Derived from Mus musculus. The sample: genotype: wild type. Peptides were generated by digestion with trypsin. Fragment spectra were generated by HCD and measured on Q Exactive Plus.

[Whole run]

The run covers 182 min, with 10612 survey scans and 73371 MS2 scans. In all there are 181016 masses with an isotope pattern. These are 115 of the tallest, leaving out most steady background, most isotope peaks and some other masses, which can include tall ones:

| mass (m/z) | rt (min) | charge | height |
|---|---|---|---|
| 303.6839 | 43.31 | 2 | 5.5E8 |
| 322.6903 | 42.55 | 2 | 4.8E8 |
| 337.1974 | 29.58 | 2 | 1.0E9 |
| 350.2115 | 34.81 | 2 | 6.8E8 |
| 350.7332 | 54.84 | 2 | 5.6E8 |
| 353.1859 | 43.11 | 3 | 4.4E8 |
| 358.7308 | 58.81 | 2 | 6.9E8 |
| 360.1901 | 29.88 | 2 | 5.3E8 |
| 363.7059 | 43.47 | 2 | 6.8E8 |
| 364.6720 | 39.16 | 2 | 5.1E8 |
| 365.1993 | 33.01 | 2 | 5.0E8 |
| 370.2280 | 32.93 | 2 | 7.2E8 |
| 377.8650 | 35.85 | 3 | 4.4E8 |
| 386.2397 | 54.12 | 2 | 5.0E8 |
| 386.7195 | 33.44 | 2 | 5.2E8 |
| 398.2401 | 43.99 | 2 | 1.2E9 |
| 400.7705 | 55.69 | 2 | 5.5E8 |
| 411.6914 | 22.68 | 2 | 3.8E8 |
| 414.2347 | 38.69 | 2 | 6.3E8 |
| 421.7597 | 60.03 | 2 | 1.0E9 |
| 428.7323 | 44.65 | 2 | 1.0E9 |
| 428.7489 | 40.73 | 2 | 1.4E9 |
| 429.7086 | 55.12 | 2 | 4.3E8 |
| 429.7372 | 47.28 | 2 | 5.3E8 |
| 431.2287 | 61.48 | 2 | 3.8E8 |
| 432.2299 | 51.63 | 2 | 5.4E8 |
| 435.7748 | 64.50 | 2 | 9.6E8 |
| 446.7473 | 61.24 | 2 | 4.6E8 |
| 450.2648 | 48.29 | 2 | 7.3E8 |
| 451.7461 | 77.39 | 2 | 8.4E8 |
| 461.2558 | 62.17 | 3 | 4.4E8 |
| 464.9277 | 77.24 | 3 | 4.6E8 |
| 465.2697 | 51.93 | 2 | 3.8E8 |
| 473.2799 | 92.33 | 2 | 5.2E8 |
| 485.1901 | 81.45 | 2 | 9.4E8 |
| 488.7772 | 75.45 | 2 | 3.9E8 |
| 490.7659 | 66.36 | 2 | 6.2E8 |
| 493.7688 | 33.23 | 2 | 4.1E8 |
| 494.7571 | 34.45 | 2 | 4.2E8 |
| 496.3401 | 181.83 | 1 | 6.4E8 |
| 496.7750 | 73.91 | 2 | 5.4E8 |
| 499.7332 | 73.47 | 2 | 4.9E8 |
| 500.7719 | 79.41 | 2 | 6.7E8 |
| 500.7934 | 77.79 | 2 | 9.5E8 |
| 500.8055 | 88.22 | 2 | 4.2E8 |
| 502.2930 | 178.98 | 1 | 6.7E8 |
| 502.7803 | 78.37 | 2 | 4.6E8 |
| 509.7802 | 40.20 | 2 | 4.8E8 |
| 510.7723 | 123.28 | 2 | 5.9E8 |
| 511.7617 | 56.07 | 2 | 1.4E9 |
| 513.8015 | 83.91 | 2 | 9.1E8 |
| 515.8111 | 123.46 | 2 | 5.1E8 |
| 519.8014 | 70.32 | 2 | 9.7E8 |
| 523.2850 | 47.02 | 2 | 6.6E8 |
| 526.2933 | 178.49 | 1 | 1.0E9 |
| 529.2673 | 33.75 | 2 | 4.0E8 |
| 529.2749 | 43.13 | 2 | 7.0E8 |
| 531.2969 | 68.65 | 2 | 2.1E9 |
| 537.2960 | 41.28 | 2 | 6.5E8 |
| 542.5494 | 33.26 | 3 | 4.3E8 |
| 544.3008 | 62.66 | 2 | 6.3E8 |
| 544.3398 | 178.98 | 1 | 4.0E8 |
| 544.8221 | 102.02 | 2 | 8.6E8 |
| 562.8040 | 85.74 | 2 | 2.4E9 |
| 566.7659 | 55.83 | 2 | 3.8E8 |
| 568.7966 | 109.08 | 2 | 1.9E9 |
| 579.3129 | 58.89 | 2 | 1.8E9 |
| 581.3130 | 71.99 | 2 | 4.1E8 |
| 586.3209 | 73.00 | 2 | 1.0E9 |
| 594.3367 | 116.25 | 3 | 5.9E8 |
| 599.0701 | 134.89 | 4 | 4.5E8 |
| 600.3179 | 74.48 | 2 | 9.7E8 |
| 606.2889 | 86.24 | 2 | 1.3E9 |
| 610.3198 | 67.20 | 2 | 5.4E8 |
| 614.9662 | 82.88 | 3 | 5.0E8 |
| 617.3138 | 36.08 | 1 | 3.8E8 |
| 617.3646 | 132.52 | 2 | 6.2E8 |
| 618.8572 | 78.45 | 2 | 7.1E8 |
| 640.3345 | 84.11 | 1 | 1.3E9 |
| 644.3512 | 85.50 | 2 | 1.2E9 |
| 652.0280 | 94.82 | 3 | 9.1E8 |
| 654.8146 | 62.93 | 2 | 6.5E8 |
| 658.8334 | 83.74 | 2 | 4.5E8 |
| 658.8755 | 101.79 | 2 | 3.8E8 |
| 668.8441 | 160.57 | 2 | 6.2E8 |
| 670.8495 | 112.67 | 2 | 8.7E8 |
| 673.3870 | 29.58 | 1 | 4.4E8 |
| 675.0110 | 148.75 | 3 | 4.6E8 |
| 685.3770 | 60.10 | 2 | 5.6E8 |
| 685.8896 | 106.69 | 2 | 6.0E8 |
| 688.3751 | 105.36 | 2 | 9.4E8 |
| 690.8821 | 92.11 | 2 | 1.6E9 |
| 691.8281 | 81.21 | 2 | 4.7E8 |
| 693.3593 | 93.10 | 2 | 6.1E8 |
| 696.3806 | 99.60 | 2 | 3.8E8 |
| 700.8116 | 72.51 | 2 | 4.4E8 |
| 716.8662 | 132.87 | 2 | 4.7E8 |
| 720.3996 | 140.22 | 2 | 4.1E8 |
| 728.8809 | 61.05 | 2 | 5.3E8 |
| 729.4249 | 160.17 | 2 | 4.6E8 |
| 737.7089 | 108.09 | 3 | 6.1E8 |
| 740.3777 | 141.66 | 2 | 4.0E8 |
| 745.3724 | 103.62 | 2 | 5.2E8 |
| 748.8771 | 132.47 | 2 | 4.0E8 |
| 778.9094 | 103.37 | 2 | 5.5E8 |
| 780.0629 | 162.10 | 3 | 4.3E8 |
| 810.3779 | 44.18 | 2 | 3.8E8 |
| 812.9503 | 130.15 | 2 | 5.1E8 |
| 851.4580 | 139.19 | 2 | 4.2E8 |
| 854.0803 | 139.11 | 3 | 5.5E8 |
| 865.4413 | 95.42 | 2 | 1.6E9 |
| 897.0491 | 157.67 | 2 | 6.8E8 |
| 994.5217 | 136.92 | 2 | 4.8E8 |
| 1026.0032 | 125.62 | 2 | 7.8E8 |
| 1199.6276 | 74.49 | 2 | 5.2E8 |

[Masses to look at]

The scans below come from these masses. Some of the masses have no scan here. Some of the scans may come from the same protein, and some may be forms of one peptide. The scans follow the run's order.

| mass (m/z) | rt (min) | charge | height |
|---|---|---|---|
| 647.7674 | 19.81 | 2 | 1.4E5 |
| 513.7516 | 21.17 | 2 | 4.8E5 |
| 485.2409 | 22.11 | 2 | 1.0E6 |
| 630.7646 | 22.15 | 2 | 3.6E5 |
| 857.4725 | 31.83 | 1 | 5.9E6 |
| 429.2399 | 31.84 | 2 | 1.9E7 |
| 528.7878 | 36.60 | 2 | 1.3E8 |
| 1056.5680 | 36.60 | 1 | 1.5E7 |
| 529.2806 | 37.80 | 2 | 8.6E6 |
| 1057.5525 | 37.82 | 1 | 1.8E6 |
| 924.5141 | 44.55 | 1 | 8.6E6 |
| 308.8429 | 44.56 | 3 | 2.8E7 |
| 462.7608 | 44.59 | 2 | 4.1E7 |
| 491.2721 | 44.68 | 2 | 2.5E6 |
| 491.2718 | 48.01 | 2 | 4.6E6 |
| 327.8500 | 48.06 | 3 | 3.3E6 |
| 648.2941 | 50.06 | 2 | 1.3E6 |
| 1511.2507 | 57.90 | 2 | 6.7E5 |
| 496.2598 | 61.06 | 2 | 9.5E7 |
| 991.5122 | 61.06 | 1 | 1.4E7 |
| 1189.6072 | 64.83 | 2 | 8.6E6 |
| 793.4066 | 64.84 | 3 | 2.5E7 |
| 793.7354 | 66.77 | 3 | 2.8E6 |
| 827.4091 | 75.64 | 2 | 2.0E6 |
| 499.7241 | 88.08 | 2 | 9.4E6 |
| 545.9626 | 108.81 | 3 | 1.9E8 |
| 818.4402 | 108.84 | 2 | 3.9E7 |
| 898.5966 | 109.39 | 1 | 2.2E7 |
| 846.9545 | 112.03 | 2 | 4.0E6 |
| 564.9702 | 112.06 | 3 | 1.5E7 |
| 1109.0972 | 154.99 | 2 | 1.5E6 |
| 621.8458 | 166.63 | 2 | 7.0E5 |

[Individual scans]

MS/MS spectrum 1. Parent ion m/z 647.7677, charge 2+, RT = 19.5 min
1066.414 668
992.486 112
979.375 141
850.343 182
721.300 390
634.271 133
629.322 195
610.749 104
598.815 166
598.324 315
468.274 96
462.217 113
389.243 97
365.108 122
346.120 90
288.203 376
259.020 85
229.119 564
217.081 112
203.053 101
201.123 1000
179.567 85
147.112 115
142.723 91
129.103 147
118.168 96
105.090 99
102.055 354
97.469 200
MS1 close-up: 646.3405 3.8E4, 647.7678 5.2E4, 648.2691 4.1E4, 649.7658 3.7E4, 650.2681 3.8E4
Possible identities:
* VESEESGDEEGK | 0.99
Interpreted peaks: E immonium 102.055, y1-H2O 129.103, y1 147.112, a2 201.123, internal ES 217.081, b2 229.119, y4 462.217, y6 634.271, y7 721.300, y8 850.343, y9 979.375, y10 1066.414

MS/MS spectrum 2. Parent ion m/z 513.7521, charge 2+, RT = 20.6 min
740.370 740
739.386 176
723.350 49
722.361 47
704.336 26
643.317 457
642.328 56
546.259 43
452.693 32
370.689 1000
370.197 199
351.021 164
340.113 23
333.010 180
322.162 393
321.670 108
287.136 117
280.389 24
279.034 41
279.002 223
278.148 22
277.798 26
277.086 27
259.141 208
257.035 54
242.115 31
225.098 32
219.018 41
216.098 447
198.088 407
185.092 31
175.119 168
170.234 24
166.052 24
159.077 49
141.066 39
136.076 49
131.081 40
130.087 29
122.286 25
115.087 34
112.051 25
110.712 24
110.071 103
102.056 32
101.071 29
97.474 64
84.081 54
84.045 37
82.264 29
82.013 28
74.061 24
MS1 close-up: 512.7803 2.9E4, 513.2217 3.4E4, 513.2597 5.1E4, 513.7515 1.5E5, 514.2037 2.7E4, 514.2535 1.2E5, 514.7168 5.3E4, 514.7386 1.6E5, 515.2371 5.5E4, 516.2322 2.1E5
Possible identities:
* ASGAPPGGQ[Deamidated]QR | 0.55
* ASGAPPGGQQ[Deamidated]R | 0.40
Same sequence; the site is what is uncertain.
Interpreted peaks, taking the likeliest candidate: Q-NH3 immonium 84.045, Q immonium 101.071, a2 131.081, b2-H2O 141.066, b2 159.077, y1 175.119, b3-H2O 198.088, b3 216.098, a4 259.141, b4 287.136, y6²⁺ 322.162, y7²⁺ 370.689, y5 546.259, y6 643.317, y7 740.370

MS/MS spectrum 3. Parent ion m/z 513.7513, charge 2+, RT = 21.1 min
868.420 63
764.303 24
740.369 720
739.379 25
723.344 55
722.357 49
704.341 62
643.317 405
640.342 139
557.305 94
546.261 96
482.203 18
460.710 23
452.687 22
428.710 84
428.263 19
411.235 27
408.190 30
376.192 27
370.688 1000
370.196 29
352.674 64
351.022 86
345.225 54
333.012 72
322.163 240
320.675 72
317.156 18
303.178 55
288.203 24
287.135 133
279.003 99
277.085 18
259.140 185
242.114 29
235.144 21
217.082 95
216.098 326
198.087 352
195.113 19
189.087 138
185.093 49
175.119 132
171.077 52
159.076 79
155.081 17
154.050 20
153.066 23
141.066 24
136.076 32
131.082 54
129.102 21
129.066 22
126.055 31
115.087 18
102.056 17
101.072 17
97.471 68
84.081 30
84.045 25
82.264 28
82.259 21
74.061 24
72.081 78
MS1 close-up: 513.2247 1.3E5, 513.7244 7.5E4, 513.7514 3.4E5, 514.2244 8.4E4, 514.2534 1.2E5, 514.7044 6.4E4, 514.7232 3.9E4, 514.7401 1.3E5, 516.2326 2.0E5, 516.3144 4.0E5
Possible identities:
* ASGAPPGGQ[Deamidated]QR | 0.95
Interpreted peaks: Q-NH3 immonium 84.045, Q immonium 101.072, internal GA 129.066, a2 131.082, b2-H2O 141.066, internal PG 155.081, b2 159.076, y1 175.119, internal PP 195.113, b3-H2O 198.087, b3 216.098, a4 259.140, b4 287.135, y2 303.178, y6²⁺ 322.163, y7²⁺ 370.688, y5 546.261, y6 643.317, y7-NH3 723.344, y7 740.369, y9 868.420

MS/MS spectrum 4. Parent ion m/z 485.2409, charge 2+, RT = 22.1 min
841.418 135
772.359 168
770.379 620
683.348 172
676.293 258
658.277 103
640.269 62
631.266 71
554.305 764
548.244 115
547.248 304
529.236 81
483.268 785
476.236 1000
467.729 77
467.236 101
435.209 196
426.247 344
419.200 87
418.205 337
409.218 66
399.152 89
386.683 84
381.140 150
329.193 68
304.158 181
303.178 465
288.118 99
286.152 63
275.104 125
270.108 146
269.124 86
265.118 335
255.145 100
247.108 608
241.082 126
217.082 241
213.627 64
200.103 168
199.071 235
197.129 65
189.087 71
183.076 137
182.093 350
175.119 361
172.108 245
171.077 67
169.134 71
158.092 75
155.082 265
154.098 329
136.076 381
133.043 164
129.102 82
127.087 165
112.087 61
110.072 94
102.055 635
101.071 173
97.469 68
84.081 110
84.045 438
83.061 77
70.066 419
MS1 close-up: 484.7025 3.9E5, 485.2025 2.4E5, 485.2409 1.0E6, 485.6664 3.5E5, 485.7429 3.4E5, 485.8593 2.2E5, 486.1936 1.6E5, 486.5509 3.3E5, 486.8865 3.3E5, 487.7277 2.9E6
Possible identities:
* QASQ[Deamidated]AGPGPR | 0.99
Interpreted peaks: P immonium 70.066, Q-NH3 immonium 84.045, a1 101.071, R-NH3 immonium 112.087, internal GP-CO 127.087, internal GP 155.082, y1-NH3 158.092, a2 172.108, y1 175.119, b2-H2O 182.093, b2-NH3 183.076, internal SQ[Deamidated]-CO 189.087, internal SQ[Deamidated]-H2O 199.071, b2 200.103, internal SQ[Deamidated] 217.082, y2-NH3 255.145, b3-H2O 269.124, b3-NH3 270.108, internal ASQ[Deamidated] 288.118, y3 329.193, b4-NH3 399.152, y4-NH3 409.218, y4 426.247, parent-H2O²⁺ 476.236, y5 483.268, y6 554.305, y7 683.348, y8 770.379, y9 841.418

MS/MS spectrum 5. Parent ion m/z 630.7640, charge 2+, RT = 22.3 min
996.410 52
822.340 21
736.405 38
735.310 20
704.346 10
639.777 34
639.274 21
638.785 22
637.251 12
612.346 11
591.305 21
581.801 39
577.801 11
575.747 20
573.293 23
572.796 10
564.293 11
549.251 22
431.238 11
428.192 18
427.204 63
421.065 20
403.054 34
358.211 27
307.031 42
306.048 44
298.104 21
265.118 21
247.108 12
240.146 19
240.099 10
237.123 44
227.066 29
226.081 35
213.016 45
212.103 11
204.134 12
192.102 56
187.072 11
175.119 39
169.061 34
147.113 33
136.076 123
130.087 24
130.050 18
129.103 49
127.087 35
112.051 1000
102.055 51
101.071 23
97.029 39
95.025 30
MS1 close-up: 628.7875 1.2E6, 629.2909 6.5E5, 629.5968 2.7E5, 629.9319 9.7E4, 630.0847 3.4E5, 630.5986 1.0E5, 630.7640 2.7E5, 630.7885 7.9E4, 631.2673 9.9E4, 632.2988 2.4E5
Possible identities:
* YTSSSADSEEGK | 0.99
Interpreted peaks: E immonium 102.055, y1-H2O 129.103, y1-NH3 130.087, Y immonium 136.076, y1 147.113, y2 204.134, a2 237.123, b2-H2O 247.108, b2 265.118, y5 549.251, y7 735.310, y8 822.340, y10 996.410

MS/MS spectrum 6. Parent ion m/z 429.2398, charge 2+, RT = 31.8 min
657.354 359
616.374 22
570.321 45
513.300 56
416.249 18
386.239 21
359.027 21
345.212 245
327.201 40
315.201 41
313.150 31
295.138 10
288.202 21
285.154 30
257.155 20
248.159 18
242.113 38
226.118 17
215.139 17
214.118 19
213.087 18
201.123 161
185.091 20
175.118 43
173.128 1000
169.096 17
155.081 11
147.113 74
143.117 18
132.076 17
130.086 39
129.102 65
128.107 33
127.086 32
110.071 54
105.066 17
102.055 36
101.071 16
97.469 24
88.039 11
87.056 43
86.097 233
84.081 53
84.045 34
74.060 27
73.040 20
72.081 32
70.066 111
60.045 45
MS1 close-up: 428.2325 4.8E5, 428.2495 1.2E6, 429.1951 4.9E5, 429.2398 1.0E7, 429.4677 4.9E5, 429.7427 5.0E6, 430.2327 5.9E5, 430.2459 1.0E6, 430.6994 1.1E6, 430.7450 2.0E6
Possible identities:
* SISGPAPTK | 0.99
Interpreted peaks: a1 60.045, P immonium 70.066, T immonium 74.060, K-NH3 immonium 84.081, L/I immonium 86.097, internal GP-CO 127.086, y1-H2O 129.102, y1-NH3 130.086, y1 147.113, internal GP 155.081, internal PA 169.096, a2 173.128, b2 201.123, internal GPA 226.118, internal SGP 242.113, y2 248.159, y5²⁺ 257.155, internal SGPA 313.150, y3-H2O 327.201, y3 345.212, y4 416.249, y5 513.300, y6 570.321, y7 657.354

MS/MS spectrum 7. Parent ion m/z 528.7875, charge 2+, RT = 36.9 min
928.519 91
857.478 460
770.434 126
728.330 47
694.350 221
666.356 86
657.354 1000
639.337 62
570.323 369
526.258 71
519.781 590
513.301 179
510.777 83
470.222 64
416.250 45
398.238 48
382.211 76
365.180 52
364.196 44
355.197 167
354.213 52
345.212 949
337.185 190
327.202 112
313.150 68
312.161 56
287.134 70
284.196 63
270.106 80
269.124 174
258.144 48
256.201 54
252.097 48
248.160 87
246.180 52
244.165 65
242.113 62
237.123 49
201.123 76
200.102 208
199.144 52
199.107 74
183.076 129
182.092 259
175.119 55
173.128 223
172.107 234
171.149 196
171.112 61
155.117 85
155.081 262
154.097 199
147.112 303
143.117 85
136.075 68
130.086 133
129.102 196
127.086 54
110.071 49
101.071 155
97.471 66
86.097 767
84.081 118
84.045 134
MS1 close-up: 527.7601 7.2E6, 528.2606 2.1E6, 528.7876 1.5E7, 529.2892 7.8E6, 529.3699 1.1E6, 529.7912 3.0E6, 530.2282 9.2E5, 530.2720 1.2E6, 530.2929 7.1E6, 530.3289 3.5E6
Compared with scan 6, this peptide measures about 199.10 Da heavier. Shared peaks include that scan's y1, y2, y3, y4, y5, y6 and y7.
Possible identities:
* QASISGPAPTK | 0.99
Interpreted peaks: Q-NH3 immonium 84.045, K-NH3 immonium 84.081, L/I immonium 86.097, a1 101.071, internal GP-CO 127.086, y1-H2O 129.102, y1-NH3 130.086, y1 147.112, internal GP 155.081, internal PT-CO 171.112, a2 172.107, internal SI-CO 173.128, b2-H2O 182.092, b2-NH3 183.076, internal PT 199.107, b2 200.102, internal SI 201.123, internal SGP 242.113, y2 248.160, internal ISG 258.144, b3-H2O 269.124, b3-NH3 270.106, b3 287.134, internal SGPA 313.150, y3-H2O 327.202, y3 345.212, internal ISGP 355.197, b4-H2O 382.211, y4-H2O 398.238, y4 416.250, b5-NH3 470.222, y5 513.301, parent-H2O²⁺ 519.781, b6-H2O 526.258, y6 570.323, y7 657.354, b8-H2O 694.350, y8 770.434, y9 857.478

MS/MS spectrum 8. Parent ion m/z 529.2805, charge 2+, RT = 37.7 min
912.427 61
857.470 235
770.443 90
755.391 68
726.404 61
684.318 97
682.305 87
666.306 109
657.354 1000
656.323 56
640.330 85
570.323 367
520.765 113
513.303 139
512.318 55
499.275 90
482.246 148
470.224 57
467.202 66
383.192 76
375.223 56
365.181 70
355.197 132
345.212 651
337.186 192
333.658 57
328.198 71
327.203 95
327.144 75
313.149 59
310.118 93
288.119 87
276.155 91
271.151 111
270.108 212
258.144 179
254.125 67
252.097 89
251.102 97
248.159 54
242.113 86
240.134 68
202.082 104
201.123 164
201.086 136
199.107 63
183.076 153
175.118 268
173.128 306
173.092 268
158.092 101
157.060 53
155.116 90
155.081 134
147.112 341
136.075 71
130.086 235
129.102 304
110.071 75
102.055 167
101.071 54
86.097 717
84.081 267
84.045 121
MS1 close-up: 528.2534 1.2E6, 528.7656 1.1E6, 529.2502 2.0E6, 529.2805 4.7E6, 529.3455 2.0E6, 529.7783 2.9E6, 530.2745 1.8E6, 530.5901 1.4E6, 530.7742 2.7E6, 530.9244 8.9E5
Compared with scan 7, the neutral mass is about 0.99 Da heavier. The peaks in common include scan 7's y1, y2, y3, y5, y6, y7, y8 and y9. Shifted by that mass: that scan's b2 to 201.086, b3 to 288.119.
Possible identities:
* Q[Deamidated]ASISGPAPTK | 0.99
Interpreted peaks: K-NH3 immonium 84.081, L/I immonium 86.097, a1 102.055, y1-H2O 129.102, y1-NH3 130.086, y1 147.112, internal GP 155.081, a2 173.092, internal SI-CO 173.128, b2-H2O 183.076, internal PT 199.107, b2 201.086, internal SI 201.123, internal ISG-H2O 240.134, internal SGP 242.113, y2 248.159, internal ISG 258.144, b3-H2O 270.108, b3 288.119, internal SGPA 313.149, y3-H2O 327.203, y3 345.212, internal ISGP 355.197, b4-H2O 383.192, b5-H2O 470.224, y5 513.303, parent-NH3²⁺ 520.765, y6 570.323, y7-NH3 640.330, y7 657.354, y8 770.443, y9 857.470

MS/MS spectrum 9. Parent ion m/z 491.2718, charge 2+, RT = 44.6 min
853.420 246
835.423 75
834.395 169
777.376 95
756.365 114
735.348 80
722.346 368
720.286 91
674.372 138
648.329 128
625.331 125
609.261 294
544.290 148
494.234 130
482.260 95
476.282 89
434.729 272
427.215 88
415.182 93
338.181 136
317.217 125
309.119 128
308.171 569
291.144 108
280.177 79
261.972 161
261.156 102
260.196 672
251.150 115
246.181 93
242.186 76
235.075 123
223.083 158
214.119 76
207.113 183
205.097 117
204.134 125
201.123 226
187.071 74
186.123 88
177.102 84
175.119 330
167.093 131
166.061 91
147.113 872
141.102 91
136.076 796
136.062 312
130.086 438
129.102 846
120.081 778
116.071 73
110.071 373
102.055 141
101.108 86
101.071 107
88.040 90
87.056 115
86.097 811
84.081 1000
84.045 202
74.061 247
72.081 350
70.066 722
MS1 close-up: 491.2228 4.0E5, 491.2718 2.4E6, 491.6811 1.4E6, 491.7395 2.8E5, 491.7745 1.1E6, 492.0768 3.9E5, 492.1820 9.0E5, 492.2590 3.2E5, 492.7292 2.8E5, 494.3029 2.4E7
Possible identities:
* IH[Carbamidomethyl]GEIDIK | 0.75
Interpreted peaks: E-H2O immonium 84.045, K-NH3 immonium 84.081, L/I immonium 86.097, D immonium 88.040, K immonium 101.108, E immonium 102.055, H immonium 110.071, y1-H2O 129.102, y1-NH3 130.086, y1 147.113, y2-H2O 242.186, y2 260.196, a2 280.177, b2 308.171, internal GEID 415.182, y7²⁺ 434.729, b4 494.234, y6 674.372, b6 722.346, b7 835.423

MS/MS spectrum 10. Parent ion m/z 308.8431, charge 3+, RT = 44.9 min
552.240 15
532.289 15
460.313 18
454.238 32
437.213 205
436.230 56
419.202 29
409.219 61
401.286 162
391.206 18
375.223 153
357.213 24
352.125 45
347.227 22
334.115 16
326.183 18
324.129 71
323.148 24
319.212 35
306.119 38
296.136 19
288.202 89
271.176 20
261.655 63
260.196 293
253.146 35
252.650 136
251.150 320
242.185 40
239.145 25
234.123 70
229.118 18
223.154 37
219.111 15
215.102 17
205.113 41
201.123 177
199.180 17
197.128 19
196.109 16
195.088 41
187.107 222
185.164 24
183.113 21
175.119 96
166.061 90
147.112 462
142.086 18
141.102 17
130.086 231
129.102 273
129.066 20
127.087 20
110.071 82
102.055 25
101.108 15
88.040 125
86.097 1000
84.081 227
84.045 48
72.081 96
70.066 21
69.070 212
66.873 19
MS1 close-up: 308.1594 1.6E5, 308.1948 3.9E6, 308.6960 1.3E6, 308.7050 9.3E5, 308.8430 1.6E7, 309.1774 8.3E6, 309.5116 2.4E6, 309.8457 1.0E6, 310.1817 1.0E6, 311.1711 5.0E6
Possible identities:
* IHGEIDIK | 0.99
Interpreted peaks: E-H2O immonium 84.045, K-NH3 immonium 84.081, L/I immonium 86.097, D immonium 88.040, K immonium 101.108, E immonium 102.055, H immonium 110.071, y1-H2O 129.102, y1-NH3 130.086, y1 147.112, internal HG 195.088, internal ID-CO 201.123, b4²⁺ 219.111, a2 223.154, internal ID 229.118, y2-H2O 242.185, b2 251.150, y2 260.196, internal HGE-H2O 306.119, internal HGE 324.129, y3-H2O 357.213, y3 375.223, a4 409.219, b4-H2O 419.202, b4 437.213, b5-H2O 532.289

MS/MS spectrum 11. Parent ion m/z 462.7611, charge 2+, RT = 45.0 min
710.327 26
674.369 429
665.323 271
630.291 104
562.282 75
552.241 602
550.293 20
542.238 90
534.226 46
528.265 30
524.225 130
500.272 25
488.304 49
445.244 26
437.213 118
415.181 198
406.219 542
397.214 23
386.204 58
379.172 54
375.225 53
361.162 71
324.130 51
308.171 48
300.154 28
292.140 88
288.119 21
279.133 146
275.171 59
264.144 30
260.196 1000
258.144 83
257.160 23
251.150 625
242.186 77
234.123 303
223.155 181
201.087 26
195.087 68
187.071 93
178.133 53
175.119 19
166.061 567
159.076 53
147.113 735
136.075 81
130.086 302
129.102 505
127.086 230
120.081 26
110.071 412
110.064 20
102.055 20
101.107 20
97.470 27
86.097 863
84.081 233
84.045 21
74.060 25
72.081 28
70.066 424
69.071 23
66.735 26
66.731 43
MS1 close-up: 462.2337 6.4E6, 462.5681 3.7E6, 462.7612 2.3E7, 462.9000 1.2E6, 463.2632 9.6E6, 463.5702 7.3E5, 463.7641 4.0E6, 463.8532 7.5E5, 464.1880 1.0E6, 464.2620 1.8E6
The same neutral mass as scan 10, in a different charge state and at about the same time. Recurring here: scan 10's b2, b4, y1, y2 and y3.
Possible identities:
* IHGEIDIK | 0.99
Interpreted peaks: E-H2O immonium 84.045, K-NH3 immonium 84.081, L/I immonium 86.097, K immonium 101.107, E immonium 102.055, H immonium 110.071, y1-H2O 129.102, y1-NH3 130.086, y1 147.113, internal GE-CO 159.076, internal GE 187.071, internal HG 195.087, a2 223.155, y2-H2O 242.186, b2 251.150, y2 260.196, internal GEI 300.154, b3 308.171, internal HGE 324.130, y3 375.225, y7-H2O²⁺ 397.214, y7²⁺ 406.219, internal GEID 415.181, b4 437.213, y4 488.304, b5 550.293, b6 665.323, y6 674.369

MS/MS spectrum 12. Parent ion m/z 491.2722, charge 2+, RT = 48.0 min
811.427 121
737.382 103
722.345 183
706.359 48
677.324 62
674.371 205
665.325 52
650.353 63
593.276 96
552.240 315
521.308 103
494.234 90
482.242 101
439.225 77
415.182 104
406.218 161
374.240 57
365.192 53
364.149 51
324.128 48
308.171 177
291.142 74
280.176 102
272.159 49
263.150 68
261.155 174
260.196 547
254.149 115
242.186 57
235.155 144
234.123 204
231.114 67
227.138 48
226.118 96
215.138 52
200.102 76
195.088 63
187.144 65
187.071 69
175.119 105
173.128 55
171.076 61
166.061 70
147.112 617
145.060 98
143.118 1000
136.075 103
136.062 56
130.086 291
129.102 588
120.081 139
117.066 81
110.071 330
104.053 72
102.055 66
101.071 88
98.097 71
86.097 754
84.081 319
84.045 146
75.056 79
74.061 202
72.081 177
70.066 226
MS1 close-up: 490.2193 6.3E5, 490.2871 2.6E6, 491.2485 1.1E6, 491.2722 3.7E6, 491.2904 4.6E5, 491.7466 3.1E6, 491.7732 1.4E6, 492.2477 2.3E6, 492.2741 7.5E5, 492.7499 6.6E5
Compared with scan 11, the neutral mass is about 57.02 Da heavier. The peaks in common include that scan's y1, y2, y6 and y7²⁺. Moved by the same mass: that scan's b2 to 308.171, b3 to 365.192, b4 to 494.234, b6 to 722.345.
Possible identities:
* [Carbamidomethyl]-IHGEIDIK | 0.90
Interpreted peaks: E-H2O immonium 84.045, K-NH3 immonium 84.081, L/I immonium 86.097, E immonium 102.055, H immonium 110.071, y1-H2O 129.102, y1-NH3 130.086, a1 143.118, y1 147.112, internal GE 187.071, internal HG 195.088, y2-H2O 242.186, y2 260.196, a2 280.176, b2 308.171, internal HGE 324.128, b3 365.192, y7²⁺ 406.218, internal GEID 415.182, b4 494.234, y6 674.371, b6 722.345, y7 811.427

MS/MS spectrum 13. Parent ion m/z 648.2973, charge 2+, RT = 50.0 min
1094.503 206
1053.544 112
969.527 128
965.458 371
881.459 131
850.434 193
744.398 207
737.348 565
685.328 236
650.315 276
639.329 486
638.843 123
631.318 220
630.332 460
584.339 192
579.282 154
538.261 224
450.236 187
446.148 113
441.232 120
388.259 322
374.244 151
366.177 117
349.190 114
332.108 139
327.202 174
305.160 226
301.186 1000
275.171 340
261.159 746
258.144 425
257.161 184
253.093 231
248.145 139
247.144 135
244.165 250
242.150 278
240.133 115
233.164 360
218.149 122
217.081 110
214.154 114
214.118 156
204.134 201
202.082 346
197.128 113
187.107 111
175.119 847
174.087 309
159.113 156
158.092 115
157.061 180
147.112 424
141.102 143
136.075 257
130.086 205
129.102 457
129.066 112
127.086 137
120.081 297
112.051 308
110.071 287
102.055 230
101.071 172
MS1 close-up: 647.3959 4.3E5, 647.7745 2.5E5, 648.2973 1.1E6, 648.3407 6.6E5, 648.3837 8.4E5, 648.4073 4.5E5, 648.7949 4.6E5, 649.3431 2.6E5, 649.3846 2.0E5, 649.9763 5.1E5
Possible identities:
* NSEDLSAETMAK | 0.90
Interpreted peaks: E immonium 102.055, y1-H2O 129.102, y1-NH3 130.086, y1 147.112, a2 174.087, b2 202.082, y2 218.149, internal SED 332.108, y3 349.190, b4 446.148, y4 450.236, y5 579.282, y6 650.315, y7 737.348, y8 850.434, y9 965.458, y10 1094.503

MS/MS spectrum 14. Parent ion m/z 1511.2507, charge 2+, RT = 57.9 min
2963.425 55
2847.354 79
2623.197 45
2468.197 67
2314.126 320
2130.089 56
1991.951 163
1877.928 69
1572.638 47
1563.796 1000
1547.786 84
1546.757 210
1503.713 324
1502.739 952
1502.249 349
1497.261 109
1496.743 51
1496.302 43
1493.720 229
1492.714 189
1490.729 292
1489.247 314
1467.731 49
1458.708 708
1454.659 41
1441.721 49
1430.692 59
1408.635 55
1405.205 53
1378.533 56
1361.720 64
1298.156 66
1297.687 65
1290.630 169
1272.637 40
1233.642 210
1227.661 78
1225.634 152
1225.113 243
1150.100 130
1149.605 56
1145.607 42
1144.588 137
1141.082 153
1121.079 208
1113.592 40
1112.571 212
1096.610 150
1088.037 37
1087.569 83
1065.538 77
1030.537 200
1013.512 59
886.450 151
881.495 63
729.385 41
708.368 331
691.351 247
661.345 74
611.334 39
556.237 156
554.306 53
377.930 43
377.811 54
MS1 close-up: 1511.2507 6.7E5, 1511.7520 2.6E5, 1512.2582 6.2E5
Possible identities:
* [Gln->pyro-Glu]-QTSQQPAGPPAQQRPPPQGGPPQPGPGPQR | 0.99
Interpreted peaks: y5 554.306, b5 556.237, y6 611.334, y7-NH3 691.351, y7 708.368, y10-NH3 1013.512, y10 1030.537, y11 1087.569, y22-NH3²⁺ 1112.571, y22²⁺ 1121.079, y23-NH3²⁺ 1141.082, y12 1144.588, y23²⁺ 1149.605, y23²⁺+i 1150.100, y25-NH3²⁺ 1225.113, y25²⁺ 1233.642, y13 1272.637, y26²⁺ 1297.687, y27²⁺ 1361.720, y28²⁺ 1405.205, b14 1458.708, parent-H2O²⁺ 1502.249, parent-NH3²⁺ 1502.739, y16-NH3 1546.757, y16 1563.796, b18 1877.928, b20 1991.951, b23 2314.126, b25 2468.197, b29 2847.354

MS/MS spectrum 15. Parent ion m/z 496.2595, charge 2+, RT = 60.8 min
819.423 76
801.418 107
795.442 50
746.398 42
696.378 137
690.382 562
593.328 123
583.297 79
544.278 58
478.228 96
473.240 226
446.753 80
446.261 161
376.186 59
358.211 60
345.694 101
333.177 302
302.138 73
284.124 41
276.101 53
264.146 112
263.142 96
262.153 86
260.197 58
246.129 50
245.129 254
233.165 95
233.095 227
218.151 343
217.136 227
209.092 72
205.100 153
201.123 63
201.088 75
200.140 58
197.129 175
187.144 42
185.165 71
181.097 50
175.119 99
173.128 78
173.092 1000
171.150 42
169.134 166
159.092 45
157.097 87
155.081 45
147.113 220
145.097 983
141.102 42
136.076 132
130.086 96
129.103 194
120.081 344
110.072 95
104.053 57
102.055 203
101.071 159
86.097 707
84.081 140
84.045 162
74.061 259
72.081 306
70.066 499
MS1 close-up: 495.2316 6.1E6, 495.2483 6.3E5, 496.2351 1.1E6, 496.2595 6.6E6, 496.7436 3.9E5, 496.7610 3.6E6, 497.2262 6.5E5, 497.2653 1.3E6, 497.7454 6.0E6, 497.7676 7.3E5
Possible identities:
* TAEPFIDAK | 0.99
Interpreted peaks: P immonium 70.066, a1 74.061, E-H2O immonium 84.045, K-NH3 immonium 84.081, L/I immonium 86.097, E immonium 102.055, F immonium 120.081, y1-H2O 129.103, y1-NH3 130.086, a2 145.097, y1 147.113, b2-H2O 155.081, b2 173.092, y2-H2O 200.140, internal AE 201.088, y2-NH3 201.123, internal PF-CO 217.136, y2 218.151, internal PF 245.129, b3-H2O 284.124, b3 302.138, y3 333.177, y6²⁺ 345.694, internal PFI 358.211, internal FID 376.186, y4 446.261, internal PFID 473.240, internal PFIDA 544.278, y5 593.328, y6 690.382, y7-H2O 801.418, y7 819.423

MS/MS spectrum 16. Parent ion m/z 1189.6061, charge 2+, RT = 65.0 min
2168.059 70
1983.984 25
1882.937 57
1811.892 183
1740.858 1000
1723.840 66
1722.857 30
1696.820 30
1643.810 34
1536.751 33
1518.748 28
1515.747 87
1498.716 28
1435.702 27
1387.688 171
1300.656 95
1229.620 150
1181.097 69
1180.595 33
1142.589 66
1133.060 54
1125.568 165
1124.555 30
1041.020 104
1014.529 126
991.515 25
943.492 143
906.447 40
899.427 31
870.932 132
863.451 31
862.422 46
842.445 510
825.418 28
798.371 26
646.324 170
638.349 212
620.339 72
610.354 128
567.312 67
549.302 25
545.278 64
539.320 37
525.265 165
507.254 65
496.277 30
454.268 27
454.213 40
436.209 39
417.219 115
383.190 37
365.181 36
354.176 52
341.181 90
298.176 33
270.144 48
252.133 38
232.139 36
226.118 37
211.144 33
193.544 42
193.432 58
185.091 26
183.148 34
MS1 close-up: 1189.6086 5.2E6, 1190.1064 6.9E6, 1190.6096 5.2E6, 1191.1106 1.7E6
Possible identities:
* LPSPTAAPQQSASQATPVTQGQGR | 0.99
Interpreted peaks: a2 183.148, internal PS 185.091, b2 211.144, internal PQ 226.118, y2 232.139, internal PTA-H2O 252.133, internal PTA 270.144, b3 298.176, internal PTAA 341.181, internal PQQ 354.176, internal PSPT 383.190, y4 417.219, b5 496.277, internal PSPTAA 525.265, a6 539.320, y5 545.278, b6-H2O 549.302, b6 567.312, a7 610.354, b7-H2O 620.339, b7 638.349, y6 646.324, y8-NH3 825.418, y8 842.445, y17-NH3²⁺ 862.422, y17²⁺ 870.932, y18²⁺ 906.447, y9 943.492, b10 991.515, y10 1014.529, y21²⁺ 1041.020, y23-NH3²⁺ 1124.555, y11-NH3 1125.568, y23²⁺ 1133.060, y11 1142.589, parent-H2O²⁺ 1180.595, parent-NH3²⁺ 1181.097, y12 1229.620, y13 1300.656, y14 1387.688, b15 1435.702, y15-NH3 1498.716, y15 1515.747, b16-H2O 1518.748, b16 1536.751, y16 1643.810, y17-H2O 1722.857, y17-NH3 1723.840, y17 1740.858, y18 1811.892, y19 1882.937, y20 1983.984, y22 2168.059

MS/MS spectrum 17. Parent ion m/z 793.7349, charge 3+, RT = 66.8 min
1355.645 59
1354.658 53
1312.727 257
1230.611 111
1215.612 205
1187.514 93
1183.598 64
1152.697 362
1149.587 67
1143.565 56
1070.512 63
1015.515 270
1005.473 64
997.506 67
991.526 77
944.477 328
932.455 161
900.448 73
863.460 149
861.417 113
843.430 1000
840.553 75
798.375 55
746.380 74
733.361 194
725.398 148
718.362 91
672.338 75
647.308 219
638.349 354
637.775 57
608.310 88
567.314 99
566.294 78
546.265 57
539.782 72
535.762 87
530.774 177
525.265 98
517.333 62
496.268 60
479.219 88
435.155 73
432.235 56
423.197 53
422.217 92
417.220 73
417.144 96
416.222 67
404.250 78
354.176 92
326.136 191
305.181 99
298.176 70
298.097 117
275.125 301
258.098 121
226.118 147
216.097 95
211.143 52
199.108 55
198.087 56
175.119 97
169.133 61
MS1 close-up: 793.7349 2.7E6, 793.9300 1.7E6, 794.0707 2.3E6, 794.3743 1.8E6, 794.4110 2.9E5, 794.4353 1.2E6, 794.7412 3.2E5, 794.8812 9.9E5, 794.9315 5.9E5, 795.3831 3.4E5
Compared with scan 16, the neutral mass is about 0.99 Da heavier. Shared peaks include that scan's b2, b3, b6, b7, b10 and y4. Moved by the same mass: that scan's y5 to 546.265, y6 to 647.308, y8 to 843.430, y9 to 944.477, y10 to 1015.515.
Possible identities:
* LPSPTAAPQQSASQATPVTQ[Deamidated]GQGR | 0.95
Interpreted peaks: y1 175.119, internal QS-H2O 198.087, internal PT 199.108, b2 211.143, internal QS 216.097, internal PQ 226.118, b3 298.176, internal PQQ 354.176, y4 417.220, y8²⁺ 422.217, internal PSPTAA 525.265, y5 546.265, internal PTAAPQ 566.294, b6 567.314, b7 638.349, y6 647.308, y7 746.380, y8 843.430, b9 863.460, y9 944.477, b10 991.526, y10-H2O 997.506, y10 1015.515, y11 1143.565, b12 1149.587, y12 1230.611

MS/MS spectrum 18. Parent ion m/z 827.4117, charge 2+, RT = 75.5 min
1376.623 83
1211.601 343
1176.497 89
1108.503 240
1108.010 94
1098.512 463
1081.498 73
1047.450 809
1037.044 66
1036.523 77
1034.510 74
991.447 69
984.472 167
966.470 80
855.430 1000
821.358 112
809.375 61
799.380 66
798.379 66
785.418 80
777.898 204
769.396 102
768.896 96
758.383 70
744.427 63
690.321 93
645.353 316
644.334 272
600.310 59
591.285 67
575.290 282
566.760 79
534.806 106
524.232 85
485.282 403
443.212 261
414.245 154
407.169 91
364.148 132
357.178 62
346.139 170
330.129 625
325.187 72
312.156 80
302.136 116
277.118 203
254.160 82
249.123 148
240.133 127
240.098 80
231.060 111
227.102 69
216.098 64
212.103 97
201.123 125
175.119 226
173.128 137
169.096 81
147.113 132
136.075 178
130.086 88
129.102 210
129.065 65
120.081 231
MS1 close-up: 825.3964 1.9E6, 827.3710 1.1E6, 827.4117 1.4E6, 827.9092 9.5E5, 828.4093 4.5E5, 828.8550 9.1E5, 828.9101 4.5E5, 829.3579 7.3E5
Possible identities:
* DDVILNEPSADAPAAR | 0.99
Interpreted peaks: y1 175.119, b2 231.060, internal APA 240.133, a3 302.136, b3 330.129, internal LNE 357.178, y4 414.245, b4 443.212, y5 485.282, y6 600.310, y8 758.383, b7 799.380, y9 855.430, y10-H2O 966.470, y10 984.472, y11-NH3 1081.498, y11 1098.512, y12 1211.601

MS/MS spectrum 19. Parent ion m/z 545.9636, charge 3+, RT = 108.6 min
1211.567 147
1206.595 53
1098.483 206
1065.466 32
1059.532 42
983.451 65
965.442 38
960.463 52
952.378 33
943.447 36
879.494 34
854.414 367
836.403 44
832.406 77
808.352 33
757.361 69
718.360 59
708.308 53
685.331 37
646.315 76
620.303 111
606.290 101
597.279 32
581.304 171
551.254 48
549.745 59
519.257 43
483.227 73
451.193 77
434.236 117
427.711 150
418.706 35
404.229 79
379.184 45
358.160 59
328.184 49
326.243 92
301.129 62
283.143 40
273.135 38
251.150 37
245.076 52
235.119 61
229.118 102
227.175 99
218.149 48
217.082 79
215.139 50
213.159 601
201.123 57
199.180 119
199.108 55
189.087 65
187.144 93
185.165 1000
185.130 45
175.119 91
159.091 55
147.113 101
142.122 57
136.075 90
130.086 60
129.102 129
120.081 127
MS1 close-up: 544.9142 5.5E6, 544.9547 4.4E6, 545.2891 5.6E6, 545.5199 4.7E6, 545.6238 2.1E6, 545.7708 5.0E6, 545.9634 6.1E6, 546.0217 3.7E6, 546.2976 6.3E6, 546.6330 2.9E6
Possible identities:
* VLLVIDEPHTDWAK | 0.99
Interpreted peaks: y1-H2O 129.102, y1-NH3 130.086, y1 147.113, W immonium 159.091, a2 185.165, internal TD-CO 189.087, internal LL-CO 199.180, y2-NH3 201.123, b2 213.159, internal TD 217.082, y2 218.149, internal LL 227.175, internal ID 229.118, internal PH 235.119, internal DE 245.076, b3 326.243, internal VID 328.184, internal IDE 358.160, y6²⁺ 379.184, y3 404.229, y7-H2O²⁺ 418.706, y7²⁺ 427.711, internal PHTD 451.193, y8-H2O²⁺ 483.227, y4 519.257, y9²⁺ 549.745, y10-H2O²⁺ 597.279, y10²⁺ 606.290, y5 620.303, internal PHTDWA 708.308, y6 757.361, y7-H2O 836.403, y7 854.414, y8-H2O 965.442, y8 983.451, y9 1098.483, y10 1211.567
Likely also present: ITSEELHYFVQNHFTSAR (4+, m/z 545.52): y1 175.119, b2 215.139, y4 434.236, y5 581.304, y6 718.360, y7 832.406, y8 960.463, y9 1059.532, y10 1206.595

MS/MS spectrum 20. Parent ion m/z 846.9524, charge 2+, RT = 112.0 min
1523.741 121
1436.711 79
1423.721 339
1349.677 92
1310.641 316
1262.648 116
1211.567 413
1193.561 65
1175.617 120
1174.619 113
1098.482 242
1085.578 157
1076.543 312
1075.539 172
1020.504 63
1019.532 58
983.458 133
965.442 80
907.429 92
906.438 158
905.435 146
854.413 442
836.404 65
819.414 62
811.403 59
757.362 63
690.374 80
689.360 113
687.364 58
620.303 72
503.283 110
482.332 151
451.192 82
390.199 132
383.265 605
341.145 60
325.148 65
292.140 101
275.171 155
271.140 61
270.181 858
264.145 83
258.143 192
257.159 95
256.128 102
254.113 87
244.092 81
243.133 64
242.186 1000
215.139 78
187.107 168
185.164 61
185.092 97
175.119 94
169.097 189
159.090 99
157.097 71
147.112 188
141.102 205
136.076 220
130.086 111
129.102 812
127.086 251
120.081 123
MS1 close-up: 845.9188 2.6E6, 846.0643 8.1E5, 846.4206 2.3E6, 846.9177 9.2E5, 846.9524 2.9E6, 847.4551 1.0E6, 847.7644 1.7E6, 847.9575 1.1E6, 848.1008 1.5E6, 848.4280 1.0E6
Against scan 19, the neutral mass is about 57.02 Da heavier. Recurring here: that scan's y1, y5, y6, y7, y8, y9 and y10. Moved by the same mass: scan 19's b2 to 270.181, b3 to 383.265.
Possible identities:
* [Carbamidomethyl]-VLLVIDEPHTDWAK | 0.90
Interpreted peaks: a1 129.102, y1-NH3 130.086, y1 147.112, b1 157.097, W immonium 159.090, a2 242.186, b2 270.181, b3 383.265, internal PHTD 451.192, b4 482.332, y5 620.303, y6 757.362, y7-H2O 836.404, y7 854.413, y8-H2O 965.442, y8 983.458, y9 1098.482, y10-H2O 1193.561, y10 1211.567, y11 1310.641, y12 1423.721

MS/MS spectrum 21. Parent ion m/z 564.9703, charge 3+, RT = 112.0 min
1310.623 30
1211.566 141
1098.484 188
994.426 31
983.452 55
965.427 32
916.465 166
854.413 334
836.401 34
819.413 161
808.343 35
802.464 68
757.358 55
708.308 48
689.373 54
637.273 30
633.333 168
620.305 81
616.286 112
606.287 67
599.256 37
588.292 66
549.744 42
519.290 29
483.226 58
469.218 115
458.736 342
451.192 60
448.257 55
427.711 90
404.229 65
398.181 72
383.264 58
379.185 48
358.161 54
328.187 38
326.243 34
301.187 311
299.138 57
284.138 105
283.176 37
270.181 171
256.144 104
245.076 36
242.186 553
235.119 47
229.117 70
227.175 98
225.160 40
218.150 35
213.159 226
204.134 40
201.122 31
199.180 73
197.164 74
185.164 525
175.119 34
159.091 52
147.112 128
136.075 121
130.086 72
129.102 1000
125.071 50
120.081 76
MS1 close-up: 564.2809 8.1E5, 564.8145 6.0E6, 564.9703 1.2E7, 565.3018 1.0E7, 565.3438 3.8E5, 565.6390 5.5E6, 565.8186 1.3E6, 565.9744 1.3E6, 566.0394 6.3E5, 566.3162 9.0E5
Same neutral mass as scan 20, at another charge and at about the same time. The peaks in common include scan 20's y1, y5, y6, y7, y8, y9, y10 and y11.
Possible identities:
* [Carbamidomethyl]-VLLVIDEPHTDWAK | 0.65
Interpreted peaks: a1 129.102, y1-NH3 130.086, y1 147.112, W immonium 159.091, internal LV-CO 185.164, internal LL-CO 199.180, y2-NH3 201.122, internal LV 213.159, y2 218.150, internal LL 227.175, internal ID 229.117, internal PH 235.119, a2 242.186, internal DE 245.076, b2 270.181, internal LLV 326.243, internal VID 328.187, internal IDE 358.161, y6²⁺ 379.185, b3 383.264, y3 404.229, y7²⁺ 427.711, internal PHTD 451.192, y8-H2O²⁺ 483.226, y9²⁺ 549.744, y10²⁺ 606.287, y5 620.305, internal PHTDW 637.273, internal PHTDWA 708.308, y6 757.358, y7-H2O 836.401, y7 854.413, y8 983.452, y9 1098.484, y10 1211.566, y11 1310.623

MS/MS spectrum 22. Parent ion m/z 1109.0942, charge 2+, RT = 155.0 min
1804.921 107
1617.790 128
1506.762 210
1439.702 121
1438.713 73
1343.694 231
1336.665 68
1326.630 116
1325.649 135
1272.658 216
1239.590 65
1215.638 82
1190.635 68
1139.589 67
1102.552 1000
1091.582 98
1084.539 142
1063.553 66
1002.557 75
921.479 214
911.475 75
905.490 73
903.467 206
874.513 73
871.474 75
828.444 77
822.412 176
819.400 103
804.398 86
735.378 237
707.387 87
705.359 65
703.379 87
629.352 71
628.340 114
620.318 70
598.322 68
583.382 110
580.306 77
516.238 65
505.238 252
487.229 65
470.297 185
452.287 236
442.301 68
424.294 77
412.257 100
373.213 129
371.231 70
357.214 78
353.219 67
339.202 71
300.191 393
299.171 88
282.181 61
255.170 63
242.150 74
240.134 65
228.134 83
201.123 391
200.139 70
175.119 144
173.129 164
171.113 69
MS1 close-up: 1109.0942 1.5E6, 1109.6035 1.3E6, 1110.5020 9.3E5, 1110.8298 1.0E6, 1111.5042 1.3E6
Possible identities:
* SLVIGLQYAGIPSVNSLHSVY | 0.99
Interpreted peaks: internal IG 171.113, a2 173.129, b2 201.123, internal LQ 242.150, b3-H2O 282.181, internal GLQ 299.171, b3 300.191, internal AGIP 339.202, internal IGLQ 412.257, a5 442.301, b5-H2O 452.287, b5 470.297, y4-H2O 487.229, y4 505.238, b6 583.382, internal PSVNSL 598.322, y6 705.359, y7 819.400, b10 1002.557, y10-H2O 1084.539, y10 1102.552, y11 1215.638, y12 1272.658, y13 1343.694, y14 1506.762, y15-NH3 1617.790, y17 1804.921

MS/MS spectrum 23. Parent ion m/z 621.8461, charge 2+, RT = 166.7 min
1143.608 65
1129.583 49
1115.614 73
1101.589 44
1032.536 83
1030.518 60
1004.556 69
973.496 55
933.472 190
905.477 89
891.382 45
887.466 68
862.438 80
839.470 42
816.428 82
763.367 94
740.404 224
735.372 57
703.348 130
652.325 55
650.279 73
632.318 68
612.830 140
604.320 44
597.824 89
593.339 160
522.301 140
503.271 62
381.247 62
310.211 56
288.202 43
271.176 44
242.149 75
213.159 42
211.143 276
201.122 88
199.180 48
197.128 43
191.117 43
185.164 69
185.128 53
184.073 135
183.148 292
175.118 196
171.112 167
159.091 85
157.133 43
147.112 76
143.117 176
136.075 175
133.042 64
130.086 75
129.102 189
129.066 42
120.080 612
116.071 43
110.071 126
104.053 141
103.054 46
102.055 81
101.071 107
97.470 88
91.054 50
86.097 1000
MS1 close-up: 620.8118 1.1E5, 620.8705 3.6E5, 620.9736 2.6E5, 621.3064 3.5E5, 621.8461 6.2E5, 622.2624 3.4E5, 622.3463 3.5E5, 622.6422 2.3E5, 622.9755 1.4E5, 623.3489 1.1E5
Possible identities:
* QRAVRQ[Deamidated]AWAR | 0.40
Interpreted peaks: a1 101.071, W immonium 159.091, y1 175.118, y4 503.271, parent-H2O²⁺ 612.830, y5 632.318, b6 740.404

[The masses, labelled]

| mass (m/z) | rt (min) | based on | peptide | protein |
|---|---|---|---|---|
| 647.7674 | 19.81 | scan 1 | VESEESGDEEGK | Ppp1r7 |
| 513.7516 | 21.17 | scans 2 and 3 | ASGAPPGGQ[Deamidated]QR | Syn1 |
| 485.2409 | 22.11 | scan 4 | QASQ[Deamidated]AGPGPR | Syn1 |
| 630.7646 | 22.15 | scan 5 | YTSSSADSEEGK | Tenm4 |
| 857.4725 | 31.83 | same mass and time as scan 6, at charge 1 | SISGPAPTK | Syn1 |
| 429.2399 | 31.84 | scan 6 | SISGPAPTK | Syn1 |
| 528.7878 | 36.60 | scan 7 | QASISGPAPTK | Syn1 |
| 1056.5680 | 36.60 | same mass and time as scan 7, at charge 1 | QASISGPAPTK | Syn1 |
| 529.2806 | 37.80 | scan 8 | Q[Deamidated]ASISGPAPTK | Syn1 |
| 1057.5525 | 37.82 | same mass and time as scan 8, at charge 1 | Q[Deamidated]ASISGPAPTK | Syn1 |
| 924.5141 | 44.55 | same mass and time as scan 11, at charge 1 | IHGEIDIK | Syn1 |
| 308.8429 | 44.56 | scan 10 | IHGEIDIK | Syn1 |
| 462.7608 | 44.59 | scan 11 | IHGEIDIK | Syn1 |
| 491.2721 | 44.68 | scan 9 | IH[Carbamidomethyl]GEIDIK (uncertain) | Syn1, if the peptide is right |
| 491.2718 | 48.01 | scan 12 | [Carbamidomethyl]-IHGEIDIK | Syn1 |
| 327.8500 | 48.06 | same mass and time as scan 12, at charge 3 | [Carbamidomethyl]-IHGEIDIK | Syn1 |
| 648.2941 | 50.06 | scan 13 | NSEDLSAETMAK | Ppme1 |
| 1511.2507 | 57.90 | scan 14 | [Gln->pyro-Glu]-QTSQQPAGPPAQQRPPPQGGPPQPGPGPQR | Syn1 |
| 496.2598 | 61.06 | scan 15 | TAEPFIDAK | Syn1 (or a close relative) |
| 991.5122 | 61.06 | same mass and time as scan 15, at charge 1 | TAEPFIDAK | Syn1 (or a close relative) |
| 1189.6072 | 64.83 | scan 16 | LPSPTAAPQQSASQATPVTQGQGR | Syn1 |
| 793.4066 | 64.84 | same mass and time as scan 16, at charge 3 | LPSPTAAPQQSASQATPVTQGQGR | Syn1 |
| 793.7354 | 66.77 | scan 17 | LPSPTAAPQQSASQATPVTQ[Deamidated]GQGR | Syn1 |
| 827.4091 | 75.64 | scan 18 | DDVILNEPSADAPAAR | Itm2b |
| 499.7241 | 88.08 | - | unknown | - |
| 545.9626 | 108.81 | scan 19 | VLLVIDEPHTDWAK | Syn1 |
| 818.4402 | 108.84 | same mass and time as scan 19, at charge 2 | VLLVIDEPHTDWAK | Syn1 |
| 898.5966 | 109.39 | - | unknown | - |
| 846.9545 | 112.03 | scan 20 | [Carbamidomethyl]-VLLVIDEPHTDWAK | Syn1 |
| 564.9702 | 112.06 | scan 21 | [Carbamidomethyl]-VLLVIDEPHTDWAK (uncertain) | Syn1, if the peptide is right |
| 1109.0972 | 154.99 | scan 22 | SLVIGLQYAGIPSVNSLHSVY | Syn1 |
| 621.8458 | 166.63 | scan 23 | QRAVRQ[Deamidated]AWAR (only a guess) | Tenm4, if the peptide is right |

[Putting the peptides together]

- Scans 2, 3, 4, 6, 7, 8, 10, 11, 12, 14, 15, 16, 17, 19, 20 and 22: 10 peptides of Synapsin-1 (Syn1, O88935). These scans cover residues 115-128, 135-142, 200-220, 303-311, 447-476, 508-531, 566-587 and 603-612 of its 706 residues. 1 of the peptides could also come from a close relative. Scans 9 and 21 may belong here too.